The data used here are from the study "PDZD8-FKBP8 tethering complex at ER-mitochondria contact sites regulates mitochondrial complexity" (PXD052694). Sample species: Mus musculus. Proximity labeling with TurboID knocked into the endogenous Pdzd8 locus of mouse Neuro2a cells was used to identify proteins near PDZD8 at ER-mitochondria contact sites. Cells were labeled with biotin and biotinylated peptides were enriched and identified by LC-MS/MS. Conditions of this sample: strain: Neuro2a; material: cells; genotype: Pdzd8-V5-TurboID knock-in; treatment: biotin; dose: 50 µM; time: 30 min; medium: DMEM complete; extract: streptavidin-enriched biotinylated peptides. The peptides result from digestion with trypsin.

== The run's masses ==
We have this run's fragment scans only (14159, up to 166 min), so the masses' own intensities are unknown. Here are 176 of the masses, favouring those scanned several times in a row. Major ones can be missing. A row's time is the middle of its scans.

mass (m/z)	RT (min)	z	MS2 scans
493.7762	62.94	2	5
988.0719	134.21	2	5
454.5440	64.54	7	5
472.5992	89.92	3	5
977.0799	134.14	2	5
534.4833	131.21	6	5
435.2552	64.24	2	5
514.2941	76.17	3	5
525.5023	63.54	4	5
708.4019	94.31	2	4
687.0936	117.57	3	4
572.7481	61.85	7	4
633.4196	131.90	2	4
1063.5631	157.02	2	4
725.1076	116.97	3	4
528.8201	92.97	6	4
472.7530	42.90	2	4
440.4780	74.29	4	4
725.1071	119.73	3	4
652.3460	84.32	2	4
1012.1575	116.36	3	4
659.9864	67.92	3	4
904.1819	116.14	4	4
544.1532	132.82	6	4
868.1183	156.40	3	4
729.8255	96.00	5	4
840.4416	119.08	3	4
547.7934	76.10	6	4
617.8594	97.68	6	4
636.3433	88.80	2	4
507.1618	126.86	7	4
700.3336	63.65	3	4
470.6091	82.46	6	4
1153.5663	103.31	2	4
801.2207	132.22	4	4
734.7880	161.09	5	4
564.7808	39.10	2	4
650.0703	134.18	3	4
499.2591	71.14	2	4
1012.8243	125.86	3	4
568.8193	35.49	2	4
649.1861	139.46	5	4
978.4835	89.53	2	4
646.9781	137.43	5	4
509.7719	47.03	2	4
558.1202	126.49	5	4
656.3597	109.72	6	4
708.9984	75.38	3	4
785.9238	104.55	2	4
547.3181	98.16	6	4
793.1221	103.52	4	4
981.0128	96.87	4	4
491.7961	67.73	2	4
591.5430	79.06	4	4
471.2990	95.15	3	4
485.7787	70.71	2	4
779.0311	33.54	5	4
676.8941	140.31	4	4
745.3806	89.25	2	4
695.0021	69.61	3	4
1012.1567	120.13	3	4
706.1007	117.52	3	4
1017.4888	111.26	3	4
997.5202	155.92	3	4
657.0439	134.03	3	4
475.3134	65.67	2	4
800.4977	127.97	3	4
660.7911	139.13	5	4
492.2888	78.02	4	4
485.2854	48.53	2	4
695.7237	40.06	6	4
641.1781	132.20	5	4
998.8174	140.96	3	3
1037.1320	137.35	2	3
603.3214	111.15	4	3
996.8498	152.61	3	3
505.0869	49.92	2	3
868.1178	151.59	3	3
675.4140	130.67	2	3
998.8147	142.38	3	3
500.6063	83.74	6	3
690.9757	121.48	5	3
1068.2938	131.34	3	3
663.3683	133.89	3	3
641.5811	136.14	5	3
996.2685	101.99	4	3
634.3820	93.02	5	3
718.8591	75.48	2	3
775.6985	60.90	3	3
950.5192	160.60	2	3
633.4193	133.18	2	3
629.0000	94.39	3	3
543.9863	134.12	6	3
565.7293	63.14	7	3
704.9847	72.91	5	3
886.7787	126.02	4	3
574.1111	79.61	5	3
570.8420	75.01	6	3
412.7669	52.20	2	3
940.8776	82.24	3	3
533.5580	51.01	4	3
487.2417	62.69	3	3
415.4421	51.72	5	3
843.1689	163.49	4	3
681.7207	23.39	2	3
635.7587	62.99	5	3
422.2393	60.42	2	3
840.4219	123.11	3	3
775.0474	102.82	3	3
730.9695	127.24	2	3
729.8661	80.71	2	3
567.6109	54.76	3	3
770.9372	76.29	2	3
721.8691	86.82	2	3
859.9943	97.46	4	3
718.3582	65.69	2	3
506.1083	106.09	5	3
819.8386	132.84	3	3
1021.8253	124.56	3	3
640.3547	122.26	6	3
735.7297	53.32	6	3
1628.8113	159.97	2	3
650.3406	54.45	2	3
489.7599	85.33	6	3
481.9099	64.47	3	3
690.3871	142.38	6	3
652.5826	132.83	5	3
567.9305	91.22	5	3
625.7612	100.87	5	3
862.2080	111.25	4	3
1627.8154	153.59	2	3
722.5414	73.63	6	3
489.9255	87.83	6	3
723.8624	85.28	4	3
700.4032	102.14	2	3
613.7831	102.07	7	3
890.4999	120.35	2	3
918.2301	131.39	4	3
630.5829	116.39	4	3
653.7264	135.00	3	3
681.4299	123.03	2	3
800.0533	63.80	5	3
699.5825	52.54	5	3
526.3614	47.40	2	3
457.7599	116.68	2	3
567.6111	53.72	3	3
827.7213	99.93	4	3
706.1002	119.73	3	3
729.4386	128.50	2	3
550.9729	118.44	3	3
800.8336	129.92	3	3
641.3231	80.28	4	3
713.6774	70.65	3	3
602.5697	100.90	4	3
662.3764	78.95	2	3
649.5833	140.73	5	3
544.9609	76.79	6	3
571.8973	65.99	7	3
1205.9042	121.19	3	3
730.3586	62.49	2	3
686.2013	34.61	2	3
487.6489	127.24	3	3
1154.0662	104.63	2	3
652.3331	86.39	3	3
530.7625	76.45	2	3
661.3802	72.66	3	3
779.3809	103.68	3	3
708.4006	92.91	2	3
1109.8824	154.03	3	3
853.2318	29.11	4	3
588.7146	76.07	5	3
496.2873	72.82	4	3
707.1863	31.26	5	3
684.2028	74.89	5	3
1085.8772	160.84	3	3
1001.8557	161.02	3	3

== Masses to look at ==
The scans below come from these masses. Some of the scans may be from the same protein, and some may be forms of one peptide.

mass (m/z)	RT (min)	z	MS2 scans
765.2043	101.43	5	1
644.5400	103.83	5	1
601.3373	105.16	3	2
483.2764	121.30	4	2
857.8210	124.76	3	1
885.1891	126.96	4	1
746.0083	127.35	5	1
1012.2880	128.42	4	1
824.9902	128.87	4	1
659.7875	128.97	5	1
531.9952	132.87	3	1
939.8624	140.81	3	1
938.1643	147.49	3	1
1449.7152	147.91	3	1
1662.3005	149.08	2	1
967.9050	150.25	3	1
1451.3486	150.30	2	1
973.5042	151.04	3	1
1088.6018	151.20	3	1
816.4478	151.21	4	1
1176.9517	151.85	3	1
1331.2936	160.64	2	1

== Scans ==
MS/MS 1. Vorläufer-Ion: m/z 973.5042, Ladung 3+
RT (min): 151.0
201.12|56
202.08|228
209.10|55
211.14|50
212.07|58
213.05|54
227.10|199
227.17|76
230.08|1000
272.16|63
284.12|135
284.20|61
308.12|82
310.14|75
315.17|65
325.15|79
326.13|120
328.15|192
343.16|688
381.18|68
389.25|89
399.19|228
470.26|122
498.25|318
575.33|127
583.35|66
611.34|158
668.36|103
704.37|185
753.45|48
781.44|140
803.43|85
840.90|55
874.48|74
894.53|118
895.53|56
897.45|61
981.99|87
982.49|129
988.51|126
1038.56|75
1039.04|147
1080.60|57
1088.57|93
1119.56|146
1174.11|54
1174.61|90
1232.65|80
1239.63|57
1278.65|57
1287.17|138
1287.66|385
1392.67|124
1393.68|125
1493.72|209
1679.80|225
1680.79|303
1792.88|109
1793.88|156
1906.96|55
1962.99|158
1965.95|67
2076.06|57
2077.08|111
Leading candidate: NDLPETAVIGLLWTC(+57.02)IMNAVEWNKK at M+3 (secure)
Source protein: eIF5-mimic protein 1 (Bzw2, Q91VK1)
Explained peaks:
| m/z | ion |
|---|---|
| 389.25 | y3 |
| 575.33 | y4 |
| 704.37 | y5 |
| 803.43 | y6 |
| 874.48 | y7 |
| 988.51 | y8 |
| 1119.56 | y9 |
| 1232.65 | y10 |
| 1392.67 | y11 |
| 1493.72 | y12 |
| 1679.80 | y13 |
| 1792.88 | y14 |
| 1962.99 | y16 |
| 981.99 | y16++ |
| 2076.06 | y17 |
| 1174.11 | y20++ |
| 1287.17 | y22++ |
| 230.08 | b2 |
| 343.16 | b3 |
| 1278.65 | y22-NH3++ |
| 212.07 | b2-H2O |
| 213.05 | b2-NH3 |
| 325.15 | b3-H2O |
| 326.13 | b3-NH3 |
| 202.08 | a2 |
| 315.17 | a3 |
| 211.14 | int. LP |
| 227.10 | int. PE |
| 227.17 | int. LL |
| 272.16 | int. TAV |
| 284.20 | int. AVI |
| 310.14 | int. PET-H2O |
| 328.15 | int. PET |
| 399.19 | int. PETA |
| 498.25 | int. PETAV |
| 611.34 | int. PETAVI |
| 982.49 | y16++ 13C |
| 1174.61 | y20++ 13C |
| 1393.68 | y11 13C |
| 1680.79 | y13 13C |
| 1793.88 | y14 13C |
| 2077.08 | y17 13C |

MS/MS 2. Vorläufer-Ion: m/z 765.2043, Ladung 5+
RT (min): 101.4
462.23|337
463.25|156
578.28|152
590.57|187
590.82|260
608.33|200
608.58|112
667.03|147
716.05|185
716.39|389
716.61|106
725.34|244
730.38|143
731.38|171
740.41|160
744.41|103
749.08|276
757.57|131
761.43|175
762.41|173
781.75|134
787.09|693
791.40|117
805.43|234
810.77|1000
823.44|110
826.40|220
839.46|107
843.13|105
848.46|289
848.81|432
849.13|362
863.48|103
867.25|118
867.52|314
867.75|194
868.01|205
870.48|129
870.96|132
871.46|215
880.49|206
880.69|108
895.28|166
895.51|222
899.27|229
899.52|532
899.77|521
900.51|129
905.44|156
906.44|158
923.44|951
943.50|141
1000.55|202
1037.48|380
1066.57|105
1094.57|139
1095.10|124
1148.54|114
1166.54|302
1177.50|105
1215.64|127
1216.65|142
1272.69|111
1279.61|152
Leading candidate: NKGGVAVKAHQVKNHMWIFVNALIENPTFDSQTK (probable)
Source protein: DNA topoisomerase 2-alpha (Top2a, Q01320)
Explained peaks:
| m/z | ion |
|---|---|
| 463.25 | y4 |
| 578.28 | y5 |
| 725.34 | y6 |
| 826.40 | y7 |
| 923.44 | y8 |
| 462.23 | y8++ |
| 1037.48 | y9 |
| 1166.54 | y10 |
| 1279.61 | y11 |
| 943.50 | b17++ |
| 667.03 | b18+++ |
| 716.05 | b19+++ |
| 749.08 | b20+++ |
| 787.09 | b21+++ |
| 1215.64 | b22++ |
| 810.77 | b22+++ |
| 848.46 | b23+++ |
| 905.44 | y8-H2O |
| 716.39 | b19+++ 13C |

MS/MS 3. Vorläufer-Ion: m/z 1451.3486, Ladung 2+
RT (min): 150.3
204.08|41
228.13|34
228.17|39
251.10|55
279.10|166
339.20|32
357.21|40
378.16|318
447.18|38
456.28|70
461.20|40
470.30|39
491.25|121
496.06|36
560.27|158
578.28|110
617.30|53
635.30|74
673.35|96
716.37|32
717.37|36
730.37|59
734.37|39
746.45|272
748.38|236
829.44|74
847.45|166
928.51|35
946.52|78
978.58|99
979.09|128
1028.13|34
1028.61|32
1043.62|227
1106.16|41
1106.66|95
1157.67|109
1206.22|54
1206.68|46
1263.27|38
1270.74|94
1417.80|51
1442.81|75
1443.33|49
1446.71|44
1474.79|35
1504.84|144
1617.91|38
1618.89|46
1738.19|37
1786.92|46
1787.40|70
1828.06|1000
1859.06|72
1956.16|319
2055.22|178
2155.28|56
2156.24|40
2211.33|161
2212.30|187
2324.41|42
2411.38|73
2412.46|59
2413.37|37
Leading candidate: DYVISLGVVKPLLSFINPSIPITFLR (secure)
Source protein: Importin subunit alpha-4 (Kpna3, O35344)
Explained peaks:
| m/z | ion |
|---|---|
| 746.45 | y6 |
| 1043.62 | y9 |
| 1157.67 | y10 |
| 1270.74 | y11 |
| 1417.80 | y12 |
| 1504.84 | y13 |
| 1617.91 | y14 |
| 1828.06 | y16 |
| 1956.16 | y17 |
| 2055.22 | y18 |
| 1028.13 | y18++ |
| 2211.33 | y20 |
| 1106.16 | y20++ |
| 2324.41 | y21 |
| 1206.22 | y22++ |
| 279.10 | b2 |
| 378.16 | b3 |
| 491.25 | b4 |
| 578.28 | b5 |
| 748.38 | b7 |
| 847.45 | b8 |
| 946.52 | b9 |
| 1859.06 | b17 |
| 978.58 | b18++ |
| 2156.24 | b20 |
| 560.27 | b5-H2O |
| 673.35 | b6-H2O |
| 730.37 | b7-H2O |
| 829.44 | b8-H2O |
| 928.51 | b9-H2O |
| 251.10 | a2 |
| 1442.81 | precursor-NH3++ |
| 228.13 | int. IN |
| 228.17 | int. VK |
| 357.21 | int. SLGV |
| 1106.66 | y20++ 13C |

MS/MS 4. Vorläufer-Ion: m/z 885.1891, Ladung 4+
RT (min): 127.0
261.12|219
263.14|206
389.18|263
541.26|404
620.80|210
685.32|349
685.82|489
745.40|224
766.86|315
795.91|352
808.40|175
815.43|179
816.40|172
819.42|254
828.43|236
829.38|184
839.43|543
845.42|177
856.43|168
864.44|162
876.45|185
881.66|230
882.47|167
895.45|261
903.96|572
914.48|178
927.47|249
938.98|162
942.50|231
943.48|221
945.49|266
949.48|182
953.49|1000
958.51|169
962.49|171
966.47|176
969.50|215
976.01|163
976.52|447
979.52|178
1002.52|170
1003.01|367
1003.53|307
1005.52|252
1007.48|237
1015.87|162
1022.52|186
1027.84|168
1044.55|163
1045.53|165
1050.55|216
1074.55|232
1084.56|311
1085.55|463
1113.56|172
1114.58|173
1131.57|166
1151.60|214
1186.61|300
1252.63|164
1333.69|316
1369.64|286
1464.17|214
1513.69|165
Leading candidate: DPTNIKWGEAGAEYVVESTGVFTTMEKAGAHLK at M+1 (probable)
Source protein: Glyceraldehyde-3-phosphate dehydrogenase (Gapdh, P16858)
Explained peaks:
| m/z | ion |
|---|---|
| 1186.61 | y11 |
| 1333.69 | y12 |
| 745.40 | y14++ |
| 795.91 | y15++ |
| 839.43 | y16++ |
| 903.96 | y17++ |
| 953.49 | y18++ |
| 1003.01 | y19++ |
| 1084.56 | y20++ |
| 541.26 | b5 |
| 620.80 | b12++ |
| 1369.64 | b13 |
| 685.32 | b13++ |
| 766.86 | b14++ |
| 816.40 | b15++ |
| 895.45 | y17-NH3++ |

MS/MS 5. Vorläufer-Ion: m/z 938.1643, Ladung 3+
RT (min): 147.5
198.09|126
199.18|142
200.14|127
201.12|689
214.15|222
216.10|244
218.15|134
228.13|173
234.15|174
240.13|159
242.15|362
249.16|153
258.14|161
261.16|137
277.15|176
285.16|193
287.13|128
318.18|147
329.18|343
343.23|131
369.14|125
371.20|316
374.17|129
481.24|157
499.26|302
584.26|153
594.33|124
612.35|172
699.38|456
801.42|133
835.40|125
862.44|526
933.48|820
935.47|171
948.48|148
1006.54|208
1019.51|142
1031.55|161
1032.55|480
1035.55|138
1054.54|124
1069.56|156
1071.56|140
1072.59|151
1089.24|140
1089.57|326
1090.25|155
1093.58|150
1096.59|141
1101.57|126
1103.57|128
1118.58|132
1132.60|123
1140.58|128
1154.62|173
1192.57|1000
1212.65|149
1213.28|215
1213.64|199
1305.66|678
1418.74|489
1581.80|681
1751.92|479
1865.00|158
Leading candidate: SLQSTGQVFLGIYLIC(+57.02)VAYSLQHSK (secure)
Source protein: Transmembrane protein 101 (Tmem101, Q91VP7)
Explained peaks:
| m/z | ion |
|---|---|
| 234.15 | y2 |
| 499.26 | y4 |
| 612.35 | y5 |
| 699.38 | y6 |
| 862.44 | y7 |
| 933.48 | y8 |
| 1032.55 | y9 |
| 1192.57 | y10 |
| 1305.66 | y11 |
| 1418.74 | y12 |
| 1581.80 | y13 |
| 1751.92 | y15 |
| 1865.00 | y16 |
| 1006.54 | y17++ |
| 201.12 | b2 |
| 329.18 | b3 |
| 801.42 | b8 |
| 948.48 | b9 |
| 1118.58 | b11 |
| 594.33 | y5-H2O |
| 1101.57 | b11-NH3 |
| 198.09 | int. QS-H2O |
| 200.14 | int. QV-CO |
| 214.15 | int. LQ-CO |
| 216.10 | int. QS |
| 228.13 | int. QV |
| 242.15 | int. LQ |
| 249.16 | int. IY-CO |
| 261.16 | int. FL |
| 277.15 | int. IY |
| 285.16 | int. GQV |
| 287.13 | int. TGQ |
| 318.18 | int. FLG |
| 374.17 | int. QSTG |

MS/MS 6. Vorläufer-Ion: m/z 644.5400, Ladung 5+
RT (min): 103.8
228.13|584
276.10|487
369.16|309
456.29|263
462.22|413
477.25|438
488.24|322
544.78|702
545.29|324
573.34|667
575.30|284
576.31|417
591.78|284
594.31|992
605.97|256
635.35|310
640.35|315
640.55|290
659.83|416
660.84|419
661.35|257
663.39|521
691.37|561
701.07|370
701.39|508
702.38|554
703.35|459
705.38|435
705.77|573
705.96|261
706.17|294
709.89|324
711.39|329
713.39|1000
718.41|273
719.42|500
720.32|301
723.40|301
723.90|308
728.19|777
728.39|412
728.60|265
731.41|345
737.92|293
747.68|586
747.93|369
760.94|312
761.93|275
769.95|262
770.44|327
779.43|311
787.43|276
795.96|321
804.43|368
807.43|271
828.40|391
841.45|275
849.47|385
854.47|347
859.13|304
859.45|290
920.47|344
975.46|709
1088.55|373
Leading candidate: VGLHKVFKLQSSLTC(+57.02)NSMVLFDHVGC(+57.02)LK at M+1 (favoured); or VGLHKVFKLQSSLTC(+57.02)N(+0.98)SMVLFDHVGC(+57.02)LK (outside chance)
Source protein: DNA topoisomerase 2-alpha (Top2a, Q01320)
Explained peaks (best match):
| m/z | ion |
|---|---|
| 477.25 | y4 |
| 576.31 | y5 |
| 713.39 | y6 |
| 828.40 | y7 |
| 975.46 | y8 |
| 488.24 | y8++ |
| 1088.55 | y9 |
| 544.78 | y9++ |
| 594.31 | y10++ |
| 659.83 | y11++ |
| 703.35 | y12++ |
| 719.42 | b13++ |
| 769.95 | b14++ |
| 760.94 | b14-H2O++ |
| 841.45 | b15-NH3++ |

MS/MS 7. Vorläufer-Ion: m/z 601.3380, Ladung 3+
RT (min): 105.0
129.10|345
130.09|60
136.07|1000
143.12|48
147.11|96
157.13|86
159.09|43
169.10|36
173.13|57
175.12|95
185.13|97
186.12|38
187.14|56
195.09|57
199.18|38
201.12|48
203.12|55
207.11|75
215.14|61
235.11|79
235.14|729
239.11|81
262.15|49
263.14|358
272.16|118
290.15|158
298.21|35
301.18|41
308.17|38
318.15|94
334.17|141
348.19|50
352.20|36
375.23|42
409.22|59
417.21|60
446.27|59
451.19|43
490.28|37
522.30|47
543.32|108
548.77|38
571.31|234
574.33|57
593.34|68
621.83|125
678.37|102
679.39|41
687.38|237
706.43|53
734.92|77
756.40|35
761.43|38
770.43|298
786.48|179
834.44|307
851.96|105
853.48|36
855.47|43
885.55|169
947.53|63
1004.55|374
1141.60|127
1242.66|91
Leading candidate: VYAILTHGIFSGPAISR (secure)
Source protein: Ribose-phosphate pyrophosphokinase 1 (Prps1, Q9D7G0) (or a close relative)
Explained peaks:
| m/z | ion |
|---|---|
| 175.12 | y1 |
| 262.15 | y2 |
| 375.23 | y3 |
| 446.27 | y4 |
| 543.32 | y5 |
| 272.16 | y5++ |
| 687.38 | y7 |
| 834.44 | y8 |
| 947.53 | y9 |
| 1004.55 | y10 |
| 1141.60 | y11 |
| 571.31 | y11++ |
| 1242.66 | y12 |
| 621.83 | y12++ |
| 678.37 | y13++ |
| 734.92 | y14++ |
| 490.28 | y14+++ |
| 770.43 | y15++ |
| 851.96 | y16++ |
| 263.14 | b2 |
| 334.17 | b3 |
| 855.47 | b8 |
| 409.22 | y8-NH3++ |
| 761.43 | y15-H2O++ |
| 235.14 | a2 |
| 157.13 | int. AI-CO |
| 169.10 | int. PA |
| 173.13 | int. IS-CO |
| 185.13 | int. AI |
| 187.14 | int. LT-CO |
| 195.09 | int. HG |
| 201.12 | int. IS |
| 207.11 | int. YA-CO |
| 215.14 | int. LT |
| 235.11 | int. YA |
| 239.11 | int. TH |
| 298.21 | int. AIL |
| 308.17 | int. HGI |
| 348.19 | int. YAI |
| 352.20 | int. LTH |
| 136.07 | imm. Y |

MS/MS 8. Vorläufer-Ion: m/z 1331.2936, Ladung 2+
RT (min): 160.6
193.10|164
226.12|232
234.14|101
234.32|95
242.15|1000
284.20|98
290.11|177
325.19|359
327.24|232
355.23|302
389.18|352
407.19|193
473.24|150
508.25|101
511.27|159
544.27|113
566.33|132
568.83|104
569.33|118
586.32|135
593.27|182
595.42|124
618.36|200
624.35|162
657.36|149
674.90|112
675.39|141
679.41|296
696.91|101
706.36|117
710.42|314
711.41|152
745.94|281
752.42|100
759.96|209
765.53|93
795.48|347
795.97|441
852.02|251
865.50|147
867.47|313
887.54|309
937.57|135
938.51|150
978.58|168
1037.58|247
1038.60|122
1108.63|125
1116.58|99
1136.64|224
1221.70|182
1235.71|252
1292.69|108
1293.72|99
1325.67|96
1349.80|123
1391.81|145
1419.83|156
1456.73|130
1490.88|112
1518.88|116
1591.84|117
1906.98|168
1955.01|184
Leading candidate: GLAIPQVWLSGVAVVVLAVLSSGGLAAL at M+1 (probable)
Source protein: Succinate dehydrogenase cytochrome b560 subunit, mitochondrial (Sdhc, Q9CZB0)
Explained peaks:
| m/z | ion |
|---|---|
| 887.54 | y10 |
| 242.15 | b3 |
| 355.23 | b4 |
| 679.41 | b7 |
| 865.50 | b8 |
| 978.58 | b9 |
| 1221.70 | b12 |
| 1391.81 | b14 |
| 1490.88 | b15 |
| 657.36 | y8-H2O |
| 327.24 | a4 |
| 284.20 | int. VLA |
| 325.19 | int. PQV |
| 511.27 | int. PQVW |
| 624.35 | int. PQVWL |

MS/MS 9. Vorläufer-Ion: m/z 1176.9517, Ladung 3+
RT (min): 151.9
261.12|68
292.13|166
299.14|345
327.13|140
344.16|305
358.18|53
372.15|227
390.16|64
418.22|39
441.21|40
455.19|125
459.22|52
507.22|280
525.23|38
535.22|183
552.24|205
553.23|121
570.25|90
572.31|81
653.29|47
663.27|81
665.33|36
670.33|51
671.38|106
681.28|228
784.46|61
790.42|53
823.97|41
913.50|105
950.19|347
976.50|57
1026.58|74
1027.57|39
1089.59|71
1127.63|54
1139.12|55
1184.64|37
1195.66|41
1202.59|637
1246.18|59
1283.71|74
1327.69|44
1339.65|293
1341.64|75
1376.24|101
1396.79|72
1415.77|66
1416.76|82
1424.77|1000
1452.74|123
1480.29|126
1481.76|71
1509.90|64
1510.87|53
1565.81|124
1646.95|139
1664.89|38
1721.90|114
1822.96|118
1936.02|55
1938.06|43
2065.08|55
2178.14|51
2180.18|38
Leading candidate: EPYYQPPYTLVLELTGVLLHPEWSLATGWR (secure)
Source protein: Mitochondrial import inner membrane translocase subunit TIM50 (Timm50, Q9D880)
Explained peaks:
| m/z | ion |
|---|---|
| 418.22 | y3 |
| 790.42 | y7 |
| 976.50 | y8 |
| 1202.59 | y10 |
| 1339.65 | y11 |
| 670.33 | y11++ |
| 1452.74 | y12 |
| 1565.81 | y13 |
| 1664.89 | y14 |
| 1721.90 | y15 |
| 1822.96 | y16 |
| 1936.02 | y17 |
| 2065.08 | y18 |
| 2178.14 | y19 |
| 1089.59 | y19++ |
| 1139.12 | y20++ |
| 1195.66 | y21++ |
| 1246.18 | y22++ |
| 1376.24 | y24++ |
| 1424.77 | y25++ |
| 390.16 | b3 |
| 553.23 | b4 |
| 681.28 | b5 |
| 1415.77 | y25-H2O++ |
| 1480.29 | y26-NH3++ |
| 372.15 | b3-H2O |
| 535.22 | b4-H2O |
| 663.27 | b5-H2O |
| 525.23 | a4 |
| 653.29 | a5 |
| 261.12 | int. PY |
| 292.13 | int. YQ |
| 299.14 | int. YY-CO |
| 327.13 | int. YY |
| 358.18 | int. PPY |
| 455.19 | int. YYQ |
| 459.22 | int. PPYT |
| 552.24 | int. PYYQ |
| 572.31 | int. PPYTL |
| 671.38 | int. PPYTLV |

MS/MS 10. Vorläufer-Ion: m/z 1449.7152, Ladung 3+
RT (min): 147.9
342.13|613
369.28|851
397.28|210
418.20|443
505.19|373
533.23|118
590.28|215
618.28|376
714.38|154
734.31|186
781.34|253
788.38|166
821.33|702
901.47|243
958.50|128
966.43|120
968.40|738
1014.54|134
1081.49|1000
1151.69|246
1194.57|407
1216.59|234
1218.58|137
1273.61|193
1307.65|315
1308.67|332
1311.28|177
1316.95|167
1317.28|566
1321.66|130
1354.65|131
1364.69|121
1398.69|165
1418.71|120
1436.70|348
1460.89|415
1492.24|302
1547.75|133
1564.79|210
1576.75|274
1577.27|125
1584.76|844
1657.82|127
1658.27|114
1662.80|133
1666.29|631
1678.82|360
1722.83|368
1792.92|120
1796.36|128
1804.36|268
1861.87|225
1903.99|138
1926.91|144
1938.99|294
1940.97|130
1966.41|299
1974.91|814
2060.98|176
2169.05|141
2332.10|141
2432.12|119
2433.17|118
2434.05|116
Leading candidate: LLGLPEDYLYGQSTSYLTYNDFINKELILFSNSDNER at M+2 (secure)
Source protein: DNA topoisomerase 2-alpha (Top2a, Q01320)
Explained peaks:
| m/z | ion |
|---|---|
| 418.20 | y3 |
| 533.23 | y4 |
| 734.31 | y6 |
| 821.33 | y7 |
| 968.40 | y8 |
| 1081.49 | y9 |
| 1194.57 | y10 |
| 1307.65 | y11 |
| 1436.70 | y12 |
| 1564.79 | y13 |
| 1678.82 | y14 |
| 1938.99 | y16 |
| 1216.59 | y20++ |
| 1354.65 | y22++ |
| 1492.24 | y25++ |
| 1584.76 | y27++ |
| 1666.29 | y28++ |
| 1722.83 | y29++ |
| 1804.36 | y30++ |
| 1861.87 | y31++ |
| 1974.91 | y33++ |
| 397.28 | b4 |
| 901.47 | b8 |
| 1014.54 | b9 |
| 1547.75 | y13-NH3 |
| 1966.41 | y33-NH3++ |
| 369.28 | a4 |
| 342.13 | int. PED |
| 505.19 | int. PEDY |
| 618.28 | int. PEDYL |
| 781.34 | int. PEDYLY |

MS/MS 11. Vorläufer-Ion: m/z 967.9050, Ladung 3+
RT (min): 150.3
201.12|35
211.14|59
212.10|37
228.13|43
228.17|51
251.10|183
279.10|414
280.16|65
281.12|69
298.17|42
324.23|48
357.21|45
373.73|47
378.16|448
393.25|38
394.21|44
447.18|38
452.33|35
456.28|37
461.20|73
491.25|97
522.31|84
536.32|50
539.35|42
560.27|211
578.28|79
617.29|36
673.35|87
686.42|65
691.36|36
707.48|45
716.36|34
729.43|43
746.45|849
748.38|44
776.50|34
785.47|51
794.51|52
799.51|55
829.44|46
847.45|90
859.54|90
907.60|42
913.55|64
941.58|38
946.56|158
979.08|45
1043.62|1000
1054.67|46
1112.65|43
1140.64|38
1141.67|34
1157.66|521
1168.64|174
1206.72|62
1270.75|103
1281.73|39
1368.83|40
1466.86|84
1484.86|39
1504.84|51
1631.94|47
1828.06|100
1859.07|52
Same neutral mass as scan 3, in a different charge state and at about the same time. Shared peaks include that scan's b8, b17, y6, y9, y10, y11, y13 and y16.
Leading candidate: DYVISLGVVKPLLSFINPSIPITFLR (secure)
Source protein: Importin subunit alpha-4 (Kpna3, O35344)
Explained peaks:
| m/z | ion |
|---|---|
| 536.32 | y4 |
| 746.45 | y6 |
| 373.73 | y6++ |
| 859.54 | y7 |
| 1043.62 | y9 |
| 522.31 | y9++ |
| 1157.66 | y10 |
| 1270.75 | y11 |
| 1504.84 | y13 |
| 1828.06 | y16 |
| 279.10 | b2 |
| 378.16 | b3 |
| 491.25 | b4 |
| 578.28 | b5 |
| 691.36 | b6 |
| 847.45 | b8 |
| 1484.86 | b14 |
| 1631.94 | b15 |
| 1859.07 | b17 |
| 729.43 | y6-NH3 |
| 1140.64 | y10-NH3 |
| 560.27 | b5-H2O |
| 673.35 | b6-H2O |
| 829.44 | b8-H2O |
| 1466.86 | b14-H2O |
| 251.10 | a2 |
| 201.12 | int. IS |
| 211.14 | int. PL |
| 212.10 | int. NP |
| 228.13 | int. IN |
| 228.17 | int. VK |
| 280.16 | int. PSI-H2O |
| 298.17 | int. PSI |
| 324.23 | int. PLL |
| 357.21 | int. SLGV |

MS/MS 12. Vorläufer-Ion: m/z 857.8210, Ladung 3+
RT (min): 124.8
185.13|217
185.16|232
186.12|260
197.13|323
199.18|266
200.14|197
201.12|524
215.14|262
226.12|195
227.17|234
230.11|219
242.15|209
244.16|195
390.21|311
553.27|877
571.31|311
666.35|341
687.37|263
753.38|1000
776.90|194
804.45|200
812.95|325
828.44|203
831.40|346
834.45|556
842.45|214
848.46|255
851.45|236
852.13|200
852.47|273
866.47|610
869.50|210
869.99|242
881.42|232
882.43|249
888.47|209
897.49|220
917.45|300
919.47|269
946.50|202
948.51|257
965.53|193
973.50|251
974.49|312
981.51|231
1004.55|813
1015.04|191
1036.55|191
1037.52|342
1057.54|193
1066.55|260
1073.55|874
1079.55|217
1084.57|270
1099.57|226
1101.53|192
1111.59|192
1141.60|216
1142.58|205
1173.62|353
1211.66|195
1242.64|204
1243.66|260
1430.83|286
Relative to scan 7, this peptide measures about 769.45 Da heavier. Shared peaks include that scan's y7, y8, y10, y11, y11++ and y12.
Leading candidate: LLSAGATRVYAILTHGIFSGPAISR (probable)
Source protein: Ribose-phosphate pyrophosphokinase 1 (Prps1, Q9D7G0)
Explained peaks:
| m/z | ion |
|---|---|
| 687.37 | y7 |
| 834.45 | y8 |
| 1004.55 | y10 |
| 1141.60 | y11 |
| 571.31 | y11++ |
| 1242.64 | y12 |
| 227.17 | b2 |
| 869.50 | b9 |
| 1430.83 | b14 |
| 812.95 | b16++ |
| 1015.04 | b20++ |
| 852.47 | b9-NH3 |
| 804.45 | b16-NH3++ |
| 199.18 | a2 |
| 852.13 | precursor-NH3+++ |
| 226.12 | int. GPA |
| 230.11 | int. GAT |

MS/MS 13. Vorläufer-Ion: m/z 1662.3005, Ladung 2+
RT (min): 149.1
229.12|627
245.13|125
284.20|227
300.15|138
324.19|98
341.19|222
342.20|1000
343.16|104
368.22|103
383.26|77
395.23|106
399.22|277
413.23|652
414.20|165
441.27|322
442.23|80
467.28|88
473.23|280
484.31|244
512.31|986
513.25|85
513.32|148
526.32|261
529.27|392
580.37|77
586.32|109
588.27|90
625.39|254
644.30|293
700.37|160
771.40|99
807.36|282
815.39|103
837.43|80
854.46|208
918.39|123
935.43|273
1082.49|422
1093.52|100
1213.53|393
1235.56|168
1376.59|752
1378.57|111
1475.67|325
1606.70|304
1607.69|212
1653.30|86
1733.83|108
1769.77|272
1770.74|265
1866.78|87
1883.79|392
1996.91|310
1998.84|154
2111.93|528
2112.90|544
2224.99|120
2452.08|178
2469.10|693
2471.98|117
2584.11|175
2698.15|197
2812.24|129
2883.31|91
Leading candidate: VEIVAINDPFIDLNYMVYMFQYDSTHGK at M+1 (secure)
Source protein: Glyceraldehyde-3-phosphate dehydrogenase (Gapdh, P16858)
Explained peaks:
| m/z | ion |
|---|---|
| 341.19 | y3 |
| 442.23 | y4 |
| 529.27 | y5 |
| 644.30 | y6 |
| 807.36 | y7 |
| 935.43 | y8 |
| 1082.49 | y9 |
| 1213.53 | y10 |
| 1376.59 | y11 |
| 1475.67 | y12 |
| 1606.70 | y13 |
| 1769.77 | y14 |
| 1883.79 | y15 |
| 1996.91 | y16 |
| 2111.93 | y17 |
| 2224.99 | y18 |
| 2469.10 | y20 |
| 2584.11 | y21 |
| 2698.15 | y22 |
| 229.12 | b2 |
| 342.20 | b3 |
| 441.27 | b4 |
| 512.31 | b5 |
| 625.39 | b6 |
| 854.46 | b8 |
| 918.39 | y8-NH3 |
| 1866.78 | y15-NH3 |
| 2452.08 | y20-NH3 |
| 324.19 | b3-H2O |
| 837.43 | b8-NH3 |
| 484.31 | a5 |
| 1653.30 | precursor-NH3++ |
| 245.13 | int. PF |
| 284.20 | int. IVA |
| 343.16 | int. IND |
| 413.23 | int. EIVA |
| 414.20 | int. AIND |
| 473.23 | int. DPFI |
| 700.37 | int. PFIDLN |

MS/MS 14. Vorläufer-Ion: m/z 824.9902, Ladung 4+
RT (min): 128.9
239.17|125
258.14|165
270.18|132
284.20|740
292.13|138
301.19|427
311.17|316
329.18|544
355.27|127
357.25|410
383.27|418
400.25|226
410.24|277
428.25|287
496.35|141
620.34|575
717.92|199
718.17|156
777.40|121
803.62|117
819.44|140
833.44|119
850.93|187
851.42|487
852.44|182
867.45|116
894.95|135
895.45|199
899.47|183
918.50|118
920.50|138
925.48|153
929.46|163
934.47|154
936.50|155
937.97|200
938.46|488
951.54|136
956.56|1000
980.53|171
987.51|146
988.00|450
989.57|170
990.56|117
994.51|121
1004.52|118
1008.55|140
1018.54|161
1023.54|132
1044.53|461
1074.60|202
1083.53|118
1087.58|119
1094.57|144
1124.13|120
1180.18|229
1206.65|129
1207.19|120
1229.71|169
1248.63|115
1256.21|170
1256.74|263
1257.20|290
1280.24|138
Leading candidate: ASGLVPNVVVLVATVRALKMHGGGPSVTAGVPLK at M+2 (uncertain)
Source protein: Monofunctional C1-tetrahydrofolate synthase, mitochondrial (Mthfd1l, Q3V3R1), if the peptide is right
Explained peaks:
| m/z | ion |
|---|---|
| 357.25 | y3 |
| 1180.18 | y24++ |
| 1229.71 | y25++ |
| 956.56 | y29+++ |
| 989.57 | y30+++ |
| 329.18 | b4 |
| 428.25 | b5 |
| 1256.21 | b26++ |
| 951.54 | y10-NH3 |
| 1008.55 | y11-NH3 |
| 311.17 | b4-H2O |
| 410.24 | b5-H2O |
| 301.19 | a4 |
| 400.25 | a5 |
| 258.14 | int. SGL |
| 270.18 | int. GLV |
| 284.20 | int. LVA |
| 383.27 | int. VLVA |

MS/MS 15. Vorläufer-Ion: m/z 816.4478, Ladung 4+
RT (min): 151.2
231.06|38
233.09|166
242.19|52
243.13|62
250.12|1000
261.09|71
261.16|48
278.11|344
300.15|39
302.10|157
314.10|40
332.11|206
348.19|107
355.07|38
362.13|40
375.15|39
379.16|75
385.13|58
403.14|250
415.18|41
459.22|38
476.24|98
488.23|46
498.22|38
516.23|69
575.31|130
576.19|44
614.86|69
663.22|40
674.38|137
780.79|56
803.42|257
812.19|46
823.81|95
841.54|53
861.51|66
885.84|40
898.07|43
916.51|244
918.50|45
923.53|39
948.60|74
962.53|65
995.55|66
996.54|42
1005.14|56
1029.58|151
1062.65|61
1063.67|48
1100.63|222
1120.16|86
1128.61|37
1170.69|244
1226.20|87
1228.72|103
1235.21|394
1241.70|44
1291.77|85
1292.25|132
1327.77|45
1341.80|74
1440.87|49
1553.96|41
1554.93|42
Leading candidate: NYTDDAIETDDLTIKLVIKALLEVVQSGGK at M+1 (secure)
Source protein: Proteasome subunit alpha type-7 (Psma7, Q9Z2U0)
Explained peaks:
| m/z | ion |
|---|---|
| 261.16 | y3 |
| 348.19 | y4 |
| 476.24 | y5 |
| 575.31 | y6 |
| 674.38 | y7 |
| 803.42 | y8 |
| 916.51 | y9 |
| 1029.58 | y10 |
| 1100.63 | y11 |
| 1228.72 | y12 |
| 614.86 | y12++ |
| 1341.80 | y13 |
| 1440.87 | y14 |
| 1553.96 | y15 |
| 841.54 | y16++ |
| 898.07 | y17++ |
| 948.60 | y18++ |
| 1005.14 | y19++ |
| 1062.65 | y20++ |
| 1120.16 | y21++ |
| 1170.69 | y22++ |
| 780.79 | y22+++ |
| 1235.21 | y23++ |
| 823.81 | y23+++ |
| 1291.77 | y24++ |
| 861.51 | y24+++ |
| 923.53 | y26+++ |
| 995.55 | y28+++ |
| 278.11 | b2 |
| 379.16 | b3 |
| 459.22 | y5-NH3 |
| 1226.20 | y23-H2O++ |
| 261.09 | b2-NH3 |
| 362.13 | b3-NH3 |
| 663.22 | b6-NH3 |
| 250.12 | a2 |
| 231.06 | int. DD |
| 242.19 | int. IK |
| 243.13 | int. IE |
| 300.15 | int. DAI |
| 302.10 | int. DDA |
| 314.10 | int. TDD-H2O |
| 332.11 | int. TDD |
| 403.14 | int. TDDA |
| 415.18 | int. DDAI |

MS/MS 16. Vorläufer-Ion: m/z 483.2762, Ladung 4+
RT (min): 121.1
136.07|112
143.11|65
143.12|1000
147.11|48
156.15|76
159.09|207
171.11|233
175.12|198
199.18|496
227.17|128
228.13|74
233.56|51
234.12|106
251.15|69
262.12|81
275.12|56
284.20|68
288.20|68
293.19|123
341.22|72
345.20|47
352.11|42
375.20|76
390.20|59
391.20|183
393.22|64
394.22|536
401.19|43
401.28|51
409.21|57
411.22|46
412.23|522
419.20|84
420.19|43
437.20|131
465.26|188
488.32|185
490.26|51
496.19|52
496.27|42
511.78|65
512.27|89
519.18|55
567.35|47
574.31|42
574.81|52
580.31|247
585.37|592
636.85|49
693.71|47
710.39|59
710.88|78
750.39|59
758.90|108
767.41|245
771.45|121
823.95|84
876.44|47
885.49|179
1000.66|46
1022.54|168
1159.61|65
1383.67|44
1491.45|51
Leading candidate: GLLINFIHHNWPSLLR (secure)
Source protein: DNA topoisomerase 2-alpha (Top2a, Q01320)
Explained peaks:
| m/z | ion |
|---|---|
| 175.12 | y1 |
| 288.20 | y2 |
| 401.28 | y3 |
| 488.32 | y4 |
| 585.37 | y5 |
| 293.19 | y5++ |
| 771.45 | y6 |
| 885.49 | y7 |
| 1022.54 | y8 |
| 511.78 | y8++ |
| 1159.61 | y9 |
| 580.31 | y9++ |
| 636.85 | y10++ |
| 710.39 | y11++ |
| 767.41 | y12++ |
| 823.95 | y13++ |
| 171.11 | b2 |
| 284.20 | b3 |
| 567.35 | y5-H2O |
| 758.90 | y12-NH3++ |
| 143.12 | a2 |
| 199.18 | int. LL-CO |
| 227.17 | int. LL |
| 228.13 | int. IN |
| 234.12 | int. NF-CO |
| 251.15 | int. IH |
| 262.12 | int. NF |
| 275.12 | int. HH |
| 341.22 | int. LIN |
| 375.20 | int. INF |
| 159.09 | imm. W |
| 710.88 | y11++ 13C |

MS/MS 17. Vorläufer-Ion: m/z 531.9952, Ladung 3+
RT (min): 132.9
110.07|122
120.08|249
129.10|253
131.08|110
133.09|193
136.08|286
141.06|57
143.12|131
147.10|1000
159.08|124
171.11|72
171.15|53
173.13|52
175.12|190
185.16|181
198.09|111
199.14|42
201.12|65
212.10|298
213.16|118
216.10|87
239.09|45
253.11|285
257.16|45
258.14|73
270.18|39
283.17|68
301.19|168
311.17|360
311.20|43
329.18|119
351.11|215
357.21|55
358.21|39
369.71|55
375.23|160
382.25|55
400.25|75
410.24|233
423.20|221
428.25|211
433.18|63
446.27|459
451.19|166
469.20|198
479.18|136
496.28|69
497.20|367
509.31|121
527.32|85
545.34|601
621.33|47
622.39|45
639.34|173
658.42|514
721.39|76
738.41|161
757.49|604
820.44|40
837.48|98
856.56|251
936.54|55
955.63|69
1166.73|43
Leading candidate: ASGLVPNVVVLVATVR (secure)
Source protein: Monofunctional C1-tetrahydrofolate synthase, mitochondrial (Mthfd1l, Q3V3R1)
Explained peaks:
| m/z | ion |
|---|---|
| 175.12 | y1 |
| 375.23 | y3 |
| 446.27 | y4 |
| 545.34 | y5 |
| 658.42 | y6 |
| 757.49 | y7 |
| 856.56 | y8 |
| 955.63 | y9 |
| 1166.73 | y11 |
| 159.08 | b2 |
| 216.10 | b3 |
| 329.18 | b4 |
| 428.25 | b5 |
| 639.34 | b7 |
| 738.41 | b8 |
| 837.48 | b9 |
| 936.54 | b10 |
| 257.16 | y2-NH3 |
| 358.21 | y3-NH3 |
| 141.06 | b2-H2O |
| 198.09 | b3-H2O |
| 311.17 | b4-H2O |
| 410.24 | b5-H2O |
| 621.33 | b7-H2O |
| 721.39 | b8-NH3 |
| 820.44 | b9-NH3 |
| 131.08 | a2 |
| 301.19 | a4 |
| 400.25 | a5 |
| 143.12 | int. GL-CO |
| 171.11 | int. GL |
| 171.15 | int. VV-CO |
| 173.13 | int. TV-CO |
| 185.16 | int. LV-CO |
| 199.14 | int. VV |
| 201.12 | int. TV |
| 212.10 | int. PN |
| 213.16 | int. LV |
| 258.14 | int. SGL |
| 270.18 | int. GLV |
| 357.21 | int. SGLV |
| 509.31 | int. PNVVV |
| 622.39 | int. PNVVVL |

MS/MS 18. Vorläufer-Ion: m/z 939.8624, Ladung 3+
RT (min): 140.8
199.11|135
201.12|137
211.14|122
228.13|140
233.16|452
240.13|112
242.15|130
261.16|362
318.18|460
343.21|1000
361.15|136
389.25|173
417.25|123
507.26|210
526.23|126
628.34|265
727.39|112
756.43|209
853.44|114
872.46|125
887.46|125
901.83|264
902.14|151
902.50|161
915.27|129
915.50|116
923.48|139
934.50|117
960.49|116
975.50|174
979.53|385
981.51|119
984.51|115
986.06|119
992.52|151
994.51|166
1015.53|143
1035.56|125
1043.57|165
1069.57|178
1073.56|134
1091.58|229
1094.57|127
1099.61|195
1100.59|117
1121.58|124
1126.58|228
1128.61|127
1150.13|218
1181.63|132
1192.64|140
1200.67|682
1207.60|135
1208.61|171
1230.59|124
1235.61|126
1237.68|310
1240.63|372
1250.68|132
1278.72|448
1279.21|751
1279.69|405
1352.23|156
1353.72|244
Leading candidate: IFGVTTLDIVRANTFVAELKGLDPAR at M+1 (probable)
Source protein: Malate dehydrogenase, mitochondrial (Mdh2, P08249)
Explained peaks:
| m/z | ion |
|---|---|
| 343.21 | y3 |
| 628.34 | y6 |
| 756.43 | y7 |
| 1099.61 | y20++ |
| 1150.13 | y21++ |
| 1200.67 | y22++ |
| 1278.72 | y24++ |
| 1352.23 | y25++ |
| 901.83 | y25+++ |
| 261.16 | b2 |
| 318.18 | b3 |
| 417.25 | b4 |
| 1237.68 | b23++ |
| 233.16 | a2 |
| 389.25 | a4 |

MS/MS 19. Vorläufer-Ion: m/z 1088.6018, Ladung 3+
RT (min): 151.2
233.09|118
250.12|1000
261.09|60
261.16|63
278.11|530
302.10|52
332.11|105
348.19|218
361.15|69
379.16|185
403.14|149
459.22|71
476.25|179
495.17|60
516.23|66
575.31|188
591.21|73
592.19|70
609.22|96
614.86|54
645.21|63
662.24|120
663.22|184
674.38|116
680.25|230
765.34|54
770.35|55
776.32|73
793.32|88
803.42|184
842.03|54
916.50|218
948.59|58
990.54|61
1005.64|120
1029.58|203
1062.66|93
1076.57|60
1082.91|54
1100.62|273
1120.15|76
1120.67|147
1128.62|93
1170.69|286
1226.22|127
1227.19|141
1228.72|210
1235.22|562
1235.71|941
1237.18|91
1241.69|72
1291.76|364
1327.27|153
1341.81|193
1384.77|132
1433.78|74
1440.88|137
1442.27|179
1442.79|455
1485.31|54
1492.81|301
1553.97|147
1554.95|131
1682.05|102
Leading candidate: NYTDDAIETDDLTIKLVIKALLEVVQSGGK at M+2 (probable)
Source protein: Proteasome subunit alpha type-7 (Psma7, Q9Z2U0)
Explained peaks:
| m/z | ion |
|---|---|
| 261.16 | y3 |
| 348.19 | y4 |
| 476.25 | y5 |
| 575.31 | y6 |
| 674.38 | y7 |
| 803.42 | y8 |
| 916.50 | y9 |
| 1029.58 | y10 |
| 1100.62 | y11 |
| 1228.72 | y12 |
| 614.86 | y12++ |
| 1341.81 | y13 |
| 1440.88 | y14 |
| 1553.97 | y15 |
| 1682.05 | y16 |
| 948.59 | y18++ |
| 1062.66 | y20++ |
| 1120.15 | y21++ |
| 1170.69 | y22++ |
| 1235.22 | y23++ |
| 1291.76 | y24++ |
| 1327.27 | y25++ |
| 1384.77 | y26++ |
| 1492.81 | y28++ |
| 278.11 | b2 |
| 379.16 | b3 |
| 609.22 | b5 |
| 680.25 | b6 |
| 793.32 | b7 |
| 459.22 | y5-NH3 |
| 1226.22 | y23-H2O++ |
| 1433.78 | y27-NH3++ |
| 261.09 | b2-NH3 |
| 361.15 | b3-H2O |
| 591.21 | b5-H2O |
| 592.19 | b5-NH3 |
| 662.24 | b6-H2O |
| 663.22 | b6-NH3 |
| 776.32 | b7-NH3 |
| 250.12 | a2 |
| 765.34 | a7 |
| 302.10 | int. DDA |
| 332.11 | int. TDD |
| 403.14 | int. TDDA |
| 1235.71 | y23++ 13C |

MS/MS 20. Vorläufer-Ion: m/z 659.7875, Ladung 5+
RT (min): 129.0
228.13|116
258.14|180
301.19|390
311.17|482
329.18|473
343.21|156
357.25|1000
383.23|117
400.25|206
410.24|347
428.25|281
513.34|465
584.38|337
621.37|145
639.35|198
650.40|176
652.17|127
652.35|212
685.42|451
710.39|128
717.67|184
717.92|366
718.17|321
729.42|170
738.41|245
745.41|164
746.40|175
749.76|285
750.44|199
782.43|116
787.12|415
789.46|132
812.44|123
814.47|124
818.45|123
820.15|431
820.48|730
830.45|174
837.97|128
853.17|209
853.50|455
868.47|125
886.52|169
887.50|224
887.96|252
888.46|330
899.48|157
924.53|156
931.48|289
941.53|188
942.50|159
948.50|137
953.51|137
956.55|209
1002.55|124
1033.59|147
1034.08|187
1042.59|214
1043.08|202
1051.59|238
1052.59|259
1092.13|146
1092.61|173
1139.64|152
Relative to scan 17, this peptide measures about 1700.94 Da heavier. Shared peaks include that scan's b4, b5, b7 and b8.
Leading candidate: ASGLVPNVVVLVATVRALKMHGGGPSVTAGVPLK (probable)
Source protein: Monofunctional C1-tetrahydrofolate synthase, mitochondrial (Mthfd1l, Q3V3R1)
Explained peaks:
| m/z | ion |
|---|---|
| 357.25 | y3 |
| 513.34 | y5 |
| 584.38 | y6 |
| 685.42 | y7 |
| 343.21 | y7++ |
| 1139.64 | y13 |
| 787.12 | y24+++ |
| 820.15 | y25+++ |
| 853.17 | y26+++ |
| 956.55 | y29+++ |
| 329.18 | b4 |
| 428.25 | b5 |
| 639.35 | b7 |
| 738.41 | b8 |
| 853.50 | y9-H2O |
| 311.17 | b4-H2O |
| 410.24 | b5-H2O |
| 301.19 | a4 |
| 400.25 | a5 |
| 228.13 | int. AGV |
| 258.14 | int. SGL |
| 820.48 | y25+++ 13C |

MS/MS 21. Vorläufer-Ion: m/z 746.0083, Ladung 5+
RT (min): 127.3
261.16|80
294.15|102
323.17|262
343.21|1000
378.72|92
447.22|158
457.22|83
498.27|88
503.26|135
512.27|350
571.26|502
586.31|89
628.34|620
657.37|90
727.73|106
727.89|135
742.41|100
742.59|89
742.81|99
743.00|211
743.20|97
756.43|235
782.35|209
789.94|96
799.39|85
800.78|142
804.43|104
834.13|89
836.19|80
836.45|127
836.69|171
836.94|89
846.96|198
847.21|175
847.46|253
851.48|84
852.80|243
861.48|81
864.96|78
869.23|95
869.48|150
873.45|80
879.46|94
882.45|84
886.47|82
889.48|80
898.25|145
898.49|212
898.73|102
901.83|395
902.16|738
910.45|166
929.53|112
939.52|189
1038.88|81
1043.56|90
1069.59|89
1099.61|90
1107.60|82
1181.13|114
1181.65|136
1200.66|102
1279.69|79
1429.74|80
Leading candidate: HGVYNPNKIFGVTTLDIVRANTFVAELKGLDPAR (probable)
Source protein: Malate dehydrogenase, mitochondrial (Mdh2, P08249)
Explained peaks:
| m/z | ion |
|---|---|
| 343.21 | y3 |
| 628.34 | y6 |
| 756.43 | y7 |
| 378.72 | y7++ |
| 1069.59 | y10 |
| 657.37 | y18+++ |
| 1099.61 | y20++ |
| 1200.66 | y22++ |
| 800.78 | y22+++ |
| 852.80 | y24+++ |
| 901.83 | y25+++ |
| 939.52 | y26+++ |
| 294.15 | b3 |
| 457.22 | b4 |
| 571.26 | b5 |
| 782.35 | b7 |
| 910.45 | b8 |
| 512.27 | b9++ |
| 586.31 | b16+++ |
| 804.43 | b22+++ |
| 1279.69 | b23++ |
| 886.47 | b24+++ |
| 447.22 | b8-NH3++ |
| 503.26 | b9-H2O++ |
| 882.45 | a8 |
| 742.41 | precursor-H2O^5 |
| 742.59 | precursor-NH3^5 |
| 261.16 | int. IF |
| 902.16 | y25+++ 13C |

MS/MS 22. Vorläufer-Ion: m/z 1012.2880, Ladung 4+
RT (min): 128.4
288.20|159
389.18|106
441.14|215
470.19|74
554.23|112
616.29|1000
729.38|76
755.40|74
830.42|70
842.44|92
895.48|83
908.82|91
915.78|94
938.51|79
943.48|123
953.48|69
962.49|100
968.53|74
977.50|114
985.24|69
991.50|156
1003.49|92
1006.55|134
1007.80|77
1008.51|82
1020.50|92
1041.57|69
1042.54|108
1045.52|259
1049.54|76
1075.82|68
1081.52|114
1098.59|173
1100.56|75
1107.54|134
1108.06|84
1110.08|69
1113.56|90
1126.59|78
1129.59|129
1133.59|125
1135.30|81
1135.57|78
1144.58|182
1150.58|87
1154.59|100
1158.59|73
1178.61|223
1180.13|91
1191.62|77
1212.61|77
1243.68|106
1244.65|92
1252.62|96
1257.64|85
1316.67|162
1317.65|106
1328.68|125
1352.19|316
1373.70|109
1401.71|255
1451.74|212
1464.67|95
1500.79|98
Leading candidate: VYAILTHGIFSGPAISRINNAC(+57.02)FEAVVVTNTIPQEDK at M+1 (probable)
Source protein: Ribose-phosphate pyrophosphokinase 1 (Prps1, Q9D7G0)
Explained peaks:
| m/z | ion |
|---|---|
| 616.29 | y5 |
| 729.38 | y6 |
| 830.42 | y7 |
| 1045.52 | y9 |
| 1144.58 | y10 |
| 977.50 | y27+++ |
| 1098.59 | b21++ |
| 1178.61 | b22++ |
| 1316.67 | b24++ |
| 1352.19 | b25++ |
| 1401.71 | b26++ |
| 1500.79 | b28++ |
| 1126.59 | y10-H2O |
| 389.18 | int. FSGP |
| 470.19 | int. PQED |

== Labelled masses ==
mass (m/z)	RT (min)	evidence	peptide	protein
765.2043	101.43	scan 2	NKGGVAVKAHQVKNHMWIFVNALIENPTFDSQTK	Top2a
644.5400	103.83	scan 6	VGLHKVFKLQSSLTC(+57.02)NSMVLFDHVGC(+57.02)LK at M+1 (uncertain)	Top2a
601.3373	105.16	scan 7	VYAILTHGIFSGPAISR	Prps1 (or a close relative)
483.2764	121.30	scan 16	GLLINFIHHNWPSLLR	Top2a
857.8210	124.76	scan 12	LLSAGATRVYAILTHGIFSGPAISR	Prps1
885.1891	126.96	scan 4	DPTNIKWGEAGAEYVVESTGVFTTMEKAGAHLK at M+1	Gapdh
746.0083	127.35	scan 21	HGVYNPNKIFGVTTLDIVRANTFVAELKGLDPAR	Mdh2
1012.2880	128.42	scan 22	VYAILTHGIFSGPAISRINNAC(+57.02)FEAVVVTNTIPQEDK at M+1	Prps1
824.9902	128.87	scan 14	ASGLVPNVVVLVATVRALKMHGGGPSVTAGVPLK at M+2 (only a guess)	Mthfd1l, if the peptide is right
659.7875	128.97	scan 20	ASGLVPNVVVLVATVRALKMHGGGPSVTAGVPLK	Mthfd1l
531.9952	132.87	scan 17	ASGLVPNVVVLVATVR	Mthfd1l
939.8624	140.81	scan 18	IFGVTTLDIVRANTFVAELKGLDPAR at M+1	Mdh2
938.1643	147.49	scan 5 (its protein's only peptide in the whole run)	SLQSTGQVFLGIYLIC(+57.02)VAYSLQHSK	Tmem101 (rests on one peptide)
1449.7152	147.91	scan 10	LLGLPEDYLYGQSTSYLTYNDFINKELILFSNSDNER at M+2	Top2a
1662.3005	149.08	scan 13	VEIVAINDPFIDLNYMVYMFQYDSTHGK at M+1	Gapdh
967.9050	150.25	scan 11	DYVISLGVVKPLLSFINPSIPITFLR	Kpna3
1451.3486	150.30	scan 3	DYVISLGVVKPLLSFINPSIPITFLR	Kpna3
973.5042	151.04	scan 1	NDLPETAVIGLLWTC(+57.02)IMNAVEWNKK at M+3	Bzw2
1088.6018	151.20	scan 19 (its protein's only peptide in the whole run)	NYTDDAIETDDLTIKLVIKALLEVVQSGGK at M+2	Psma7 (rests on one peptide)
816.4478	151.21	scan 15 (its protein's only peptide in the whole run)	NYTDDAIETDDLTIKLVIKALLEVVQSGGK at M+1	Psma7 (rests on one peptide)
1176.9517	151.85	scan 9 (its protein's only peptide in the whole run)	EPYYQPPYTLVLELTGVLLHPEWSLATGWR	Timm50 (rests on one peptide)
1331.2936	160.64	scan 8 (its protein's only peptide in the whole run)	GLAIPQVWLSGVAVVVLAVLSSGGLAAL at M+1	Sdhc (rests on one peptide)

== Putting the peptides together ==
- Scans 2, 6, 10 and 16: 4 peptides of DNA topoisomerase 2-alpha (Top2a, Q01320). These scans cover residues 344-377, 550-565, 676-712 and 982-1009 of its 1528 residues.
- Scans 4 and 13: 2 peptides of Glyceraldehyde-3-phosphate dehydrogenase (Gapdh, P16858). These scans cover residues 26-53 and 79-111 of its 333 residues.
- Scans 7, 12 and 22: 3 peptides of Ribose-phosphate pyrophosphokinase 1 (Prps1, Q9D7G0). These scans cover residues 236-280 of its 318 residues. 1 of the peptides could also come from a close relative.
- Scans 17 and 20: 2 peptides of Monofunctional C1-tetrahydrofolate synthase, mitochondrial (Mthfd1l, Q3V3R1). These scans cover residues 729-762 of its 977 residues. Scan 14 may belong here too.
- Scans 18 and 21: 2 peptides of Malate dehydrogenase, mitochondrial (Mdh2, P08249). These scans cover residues 158-191 of its 338 residues.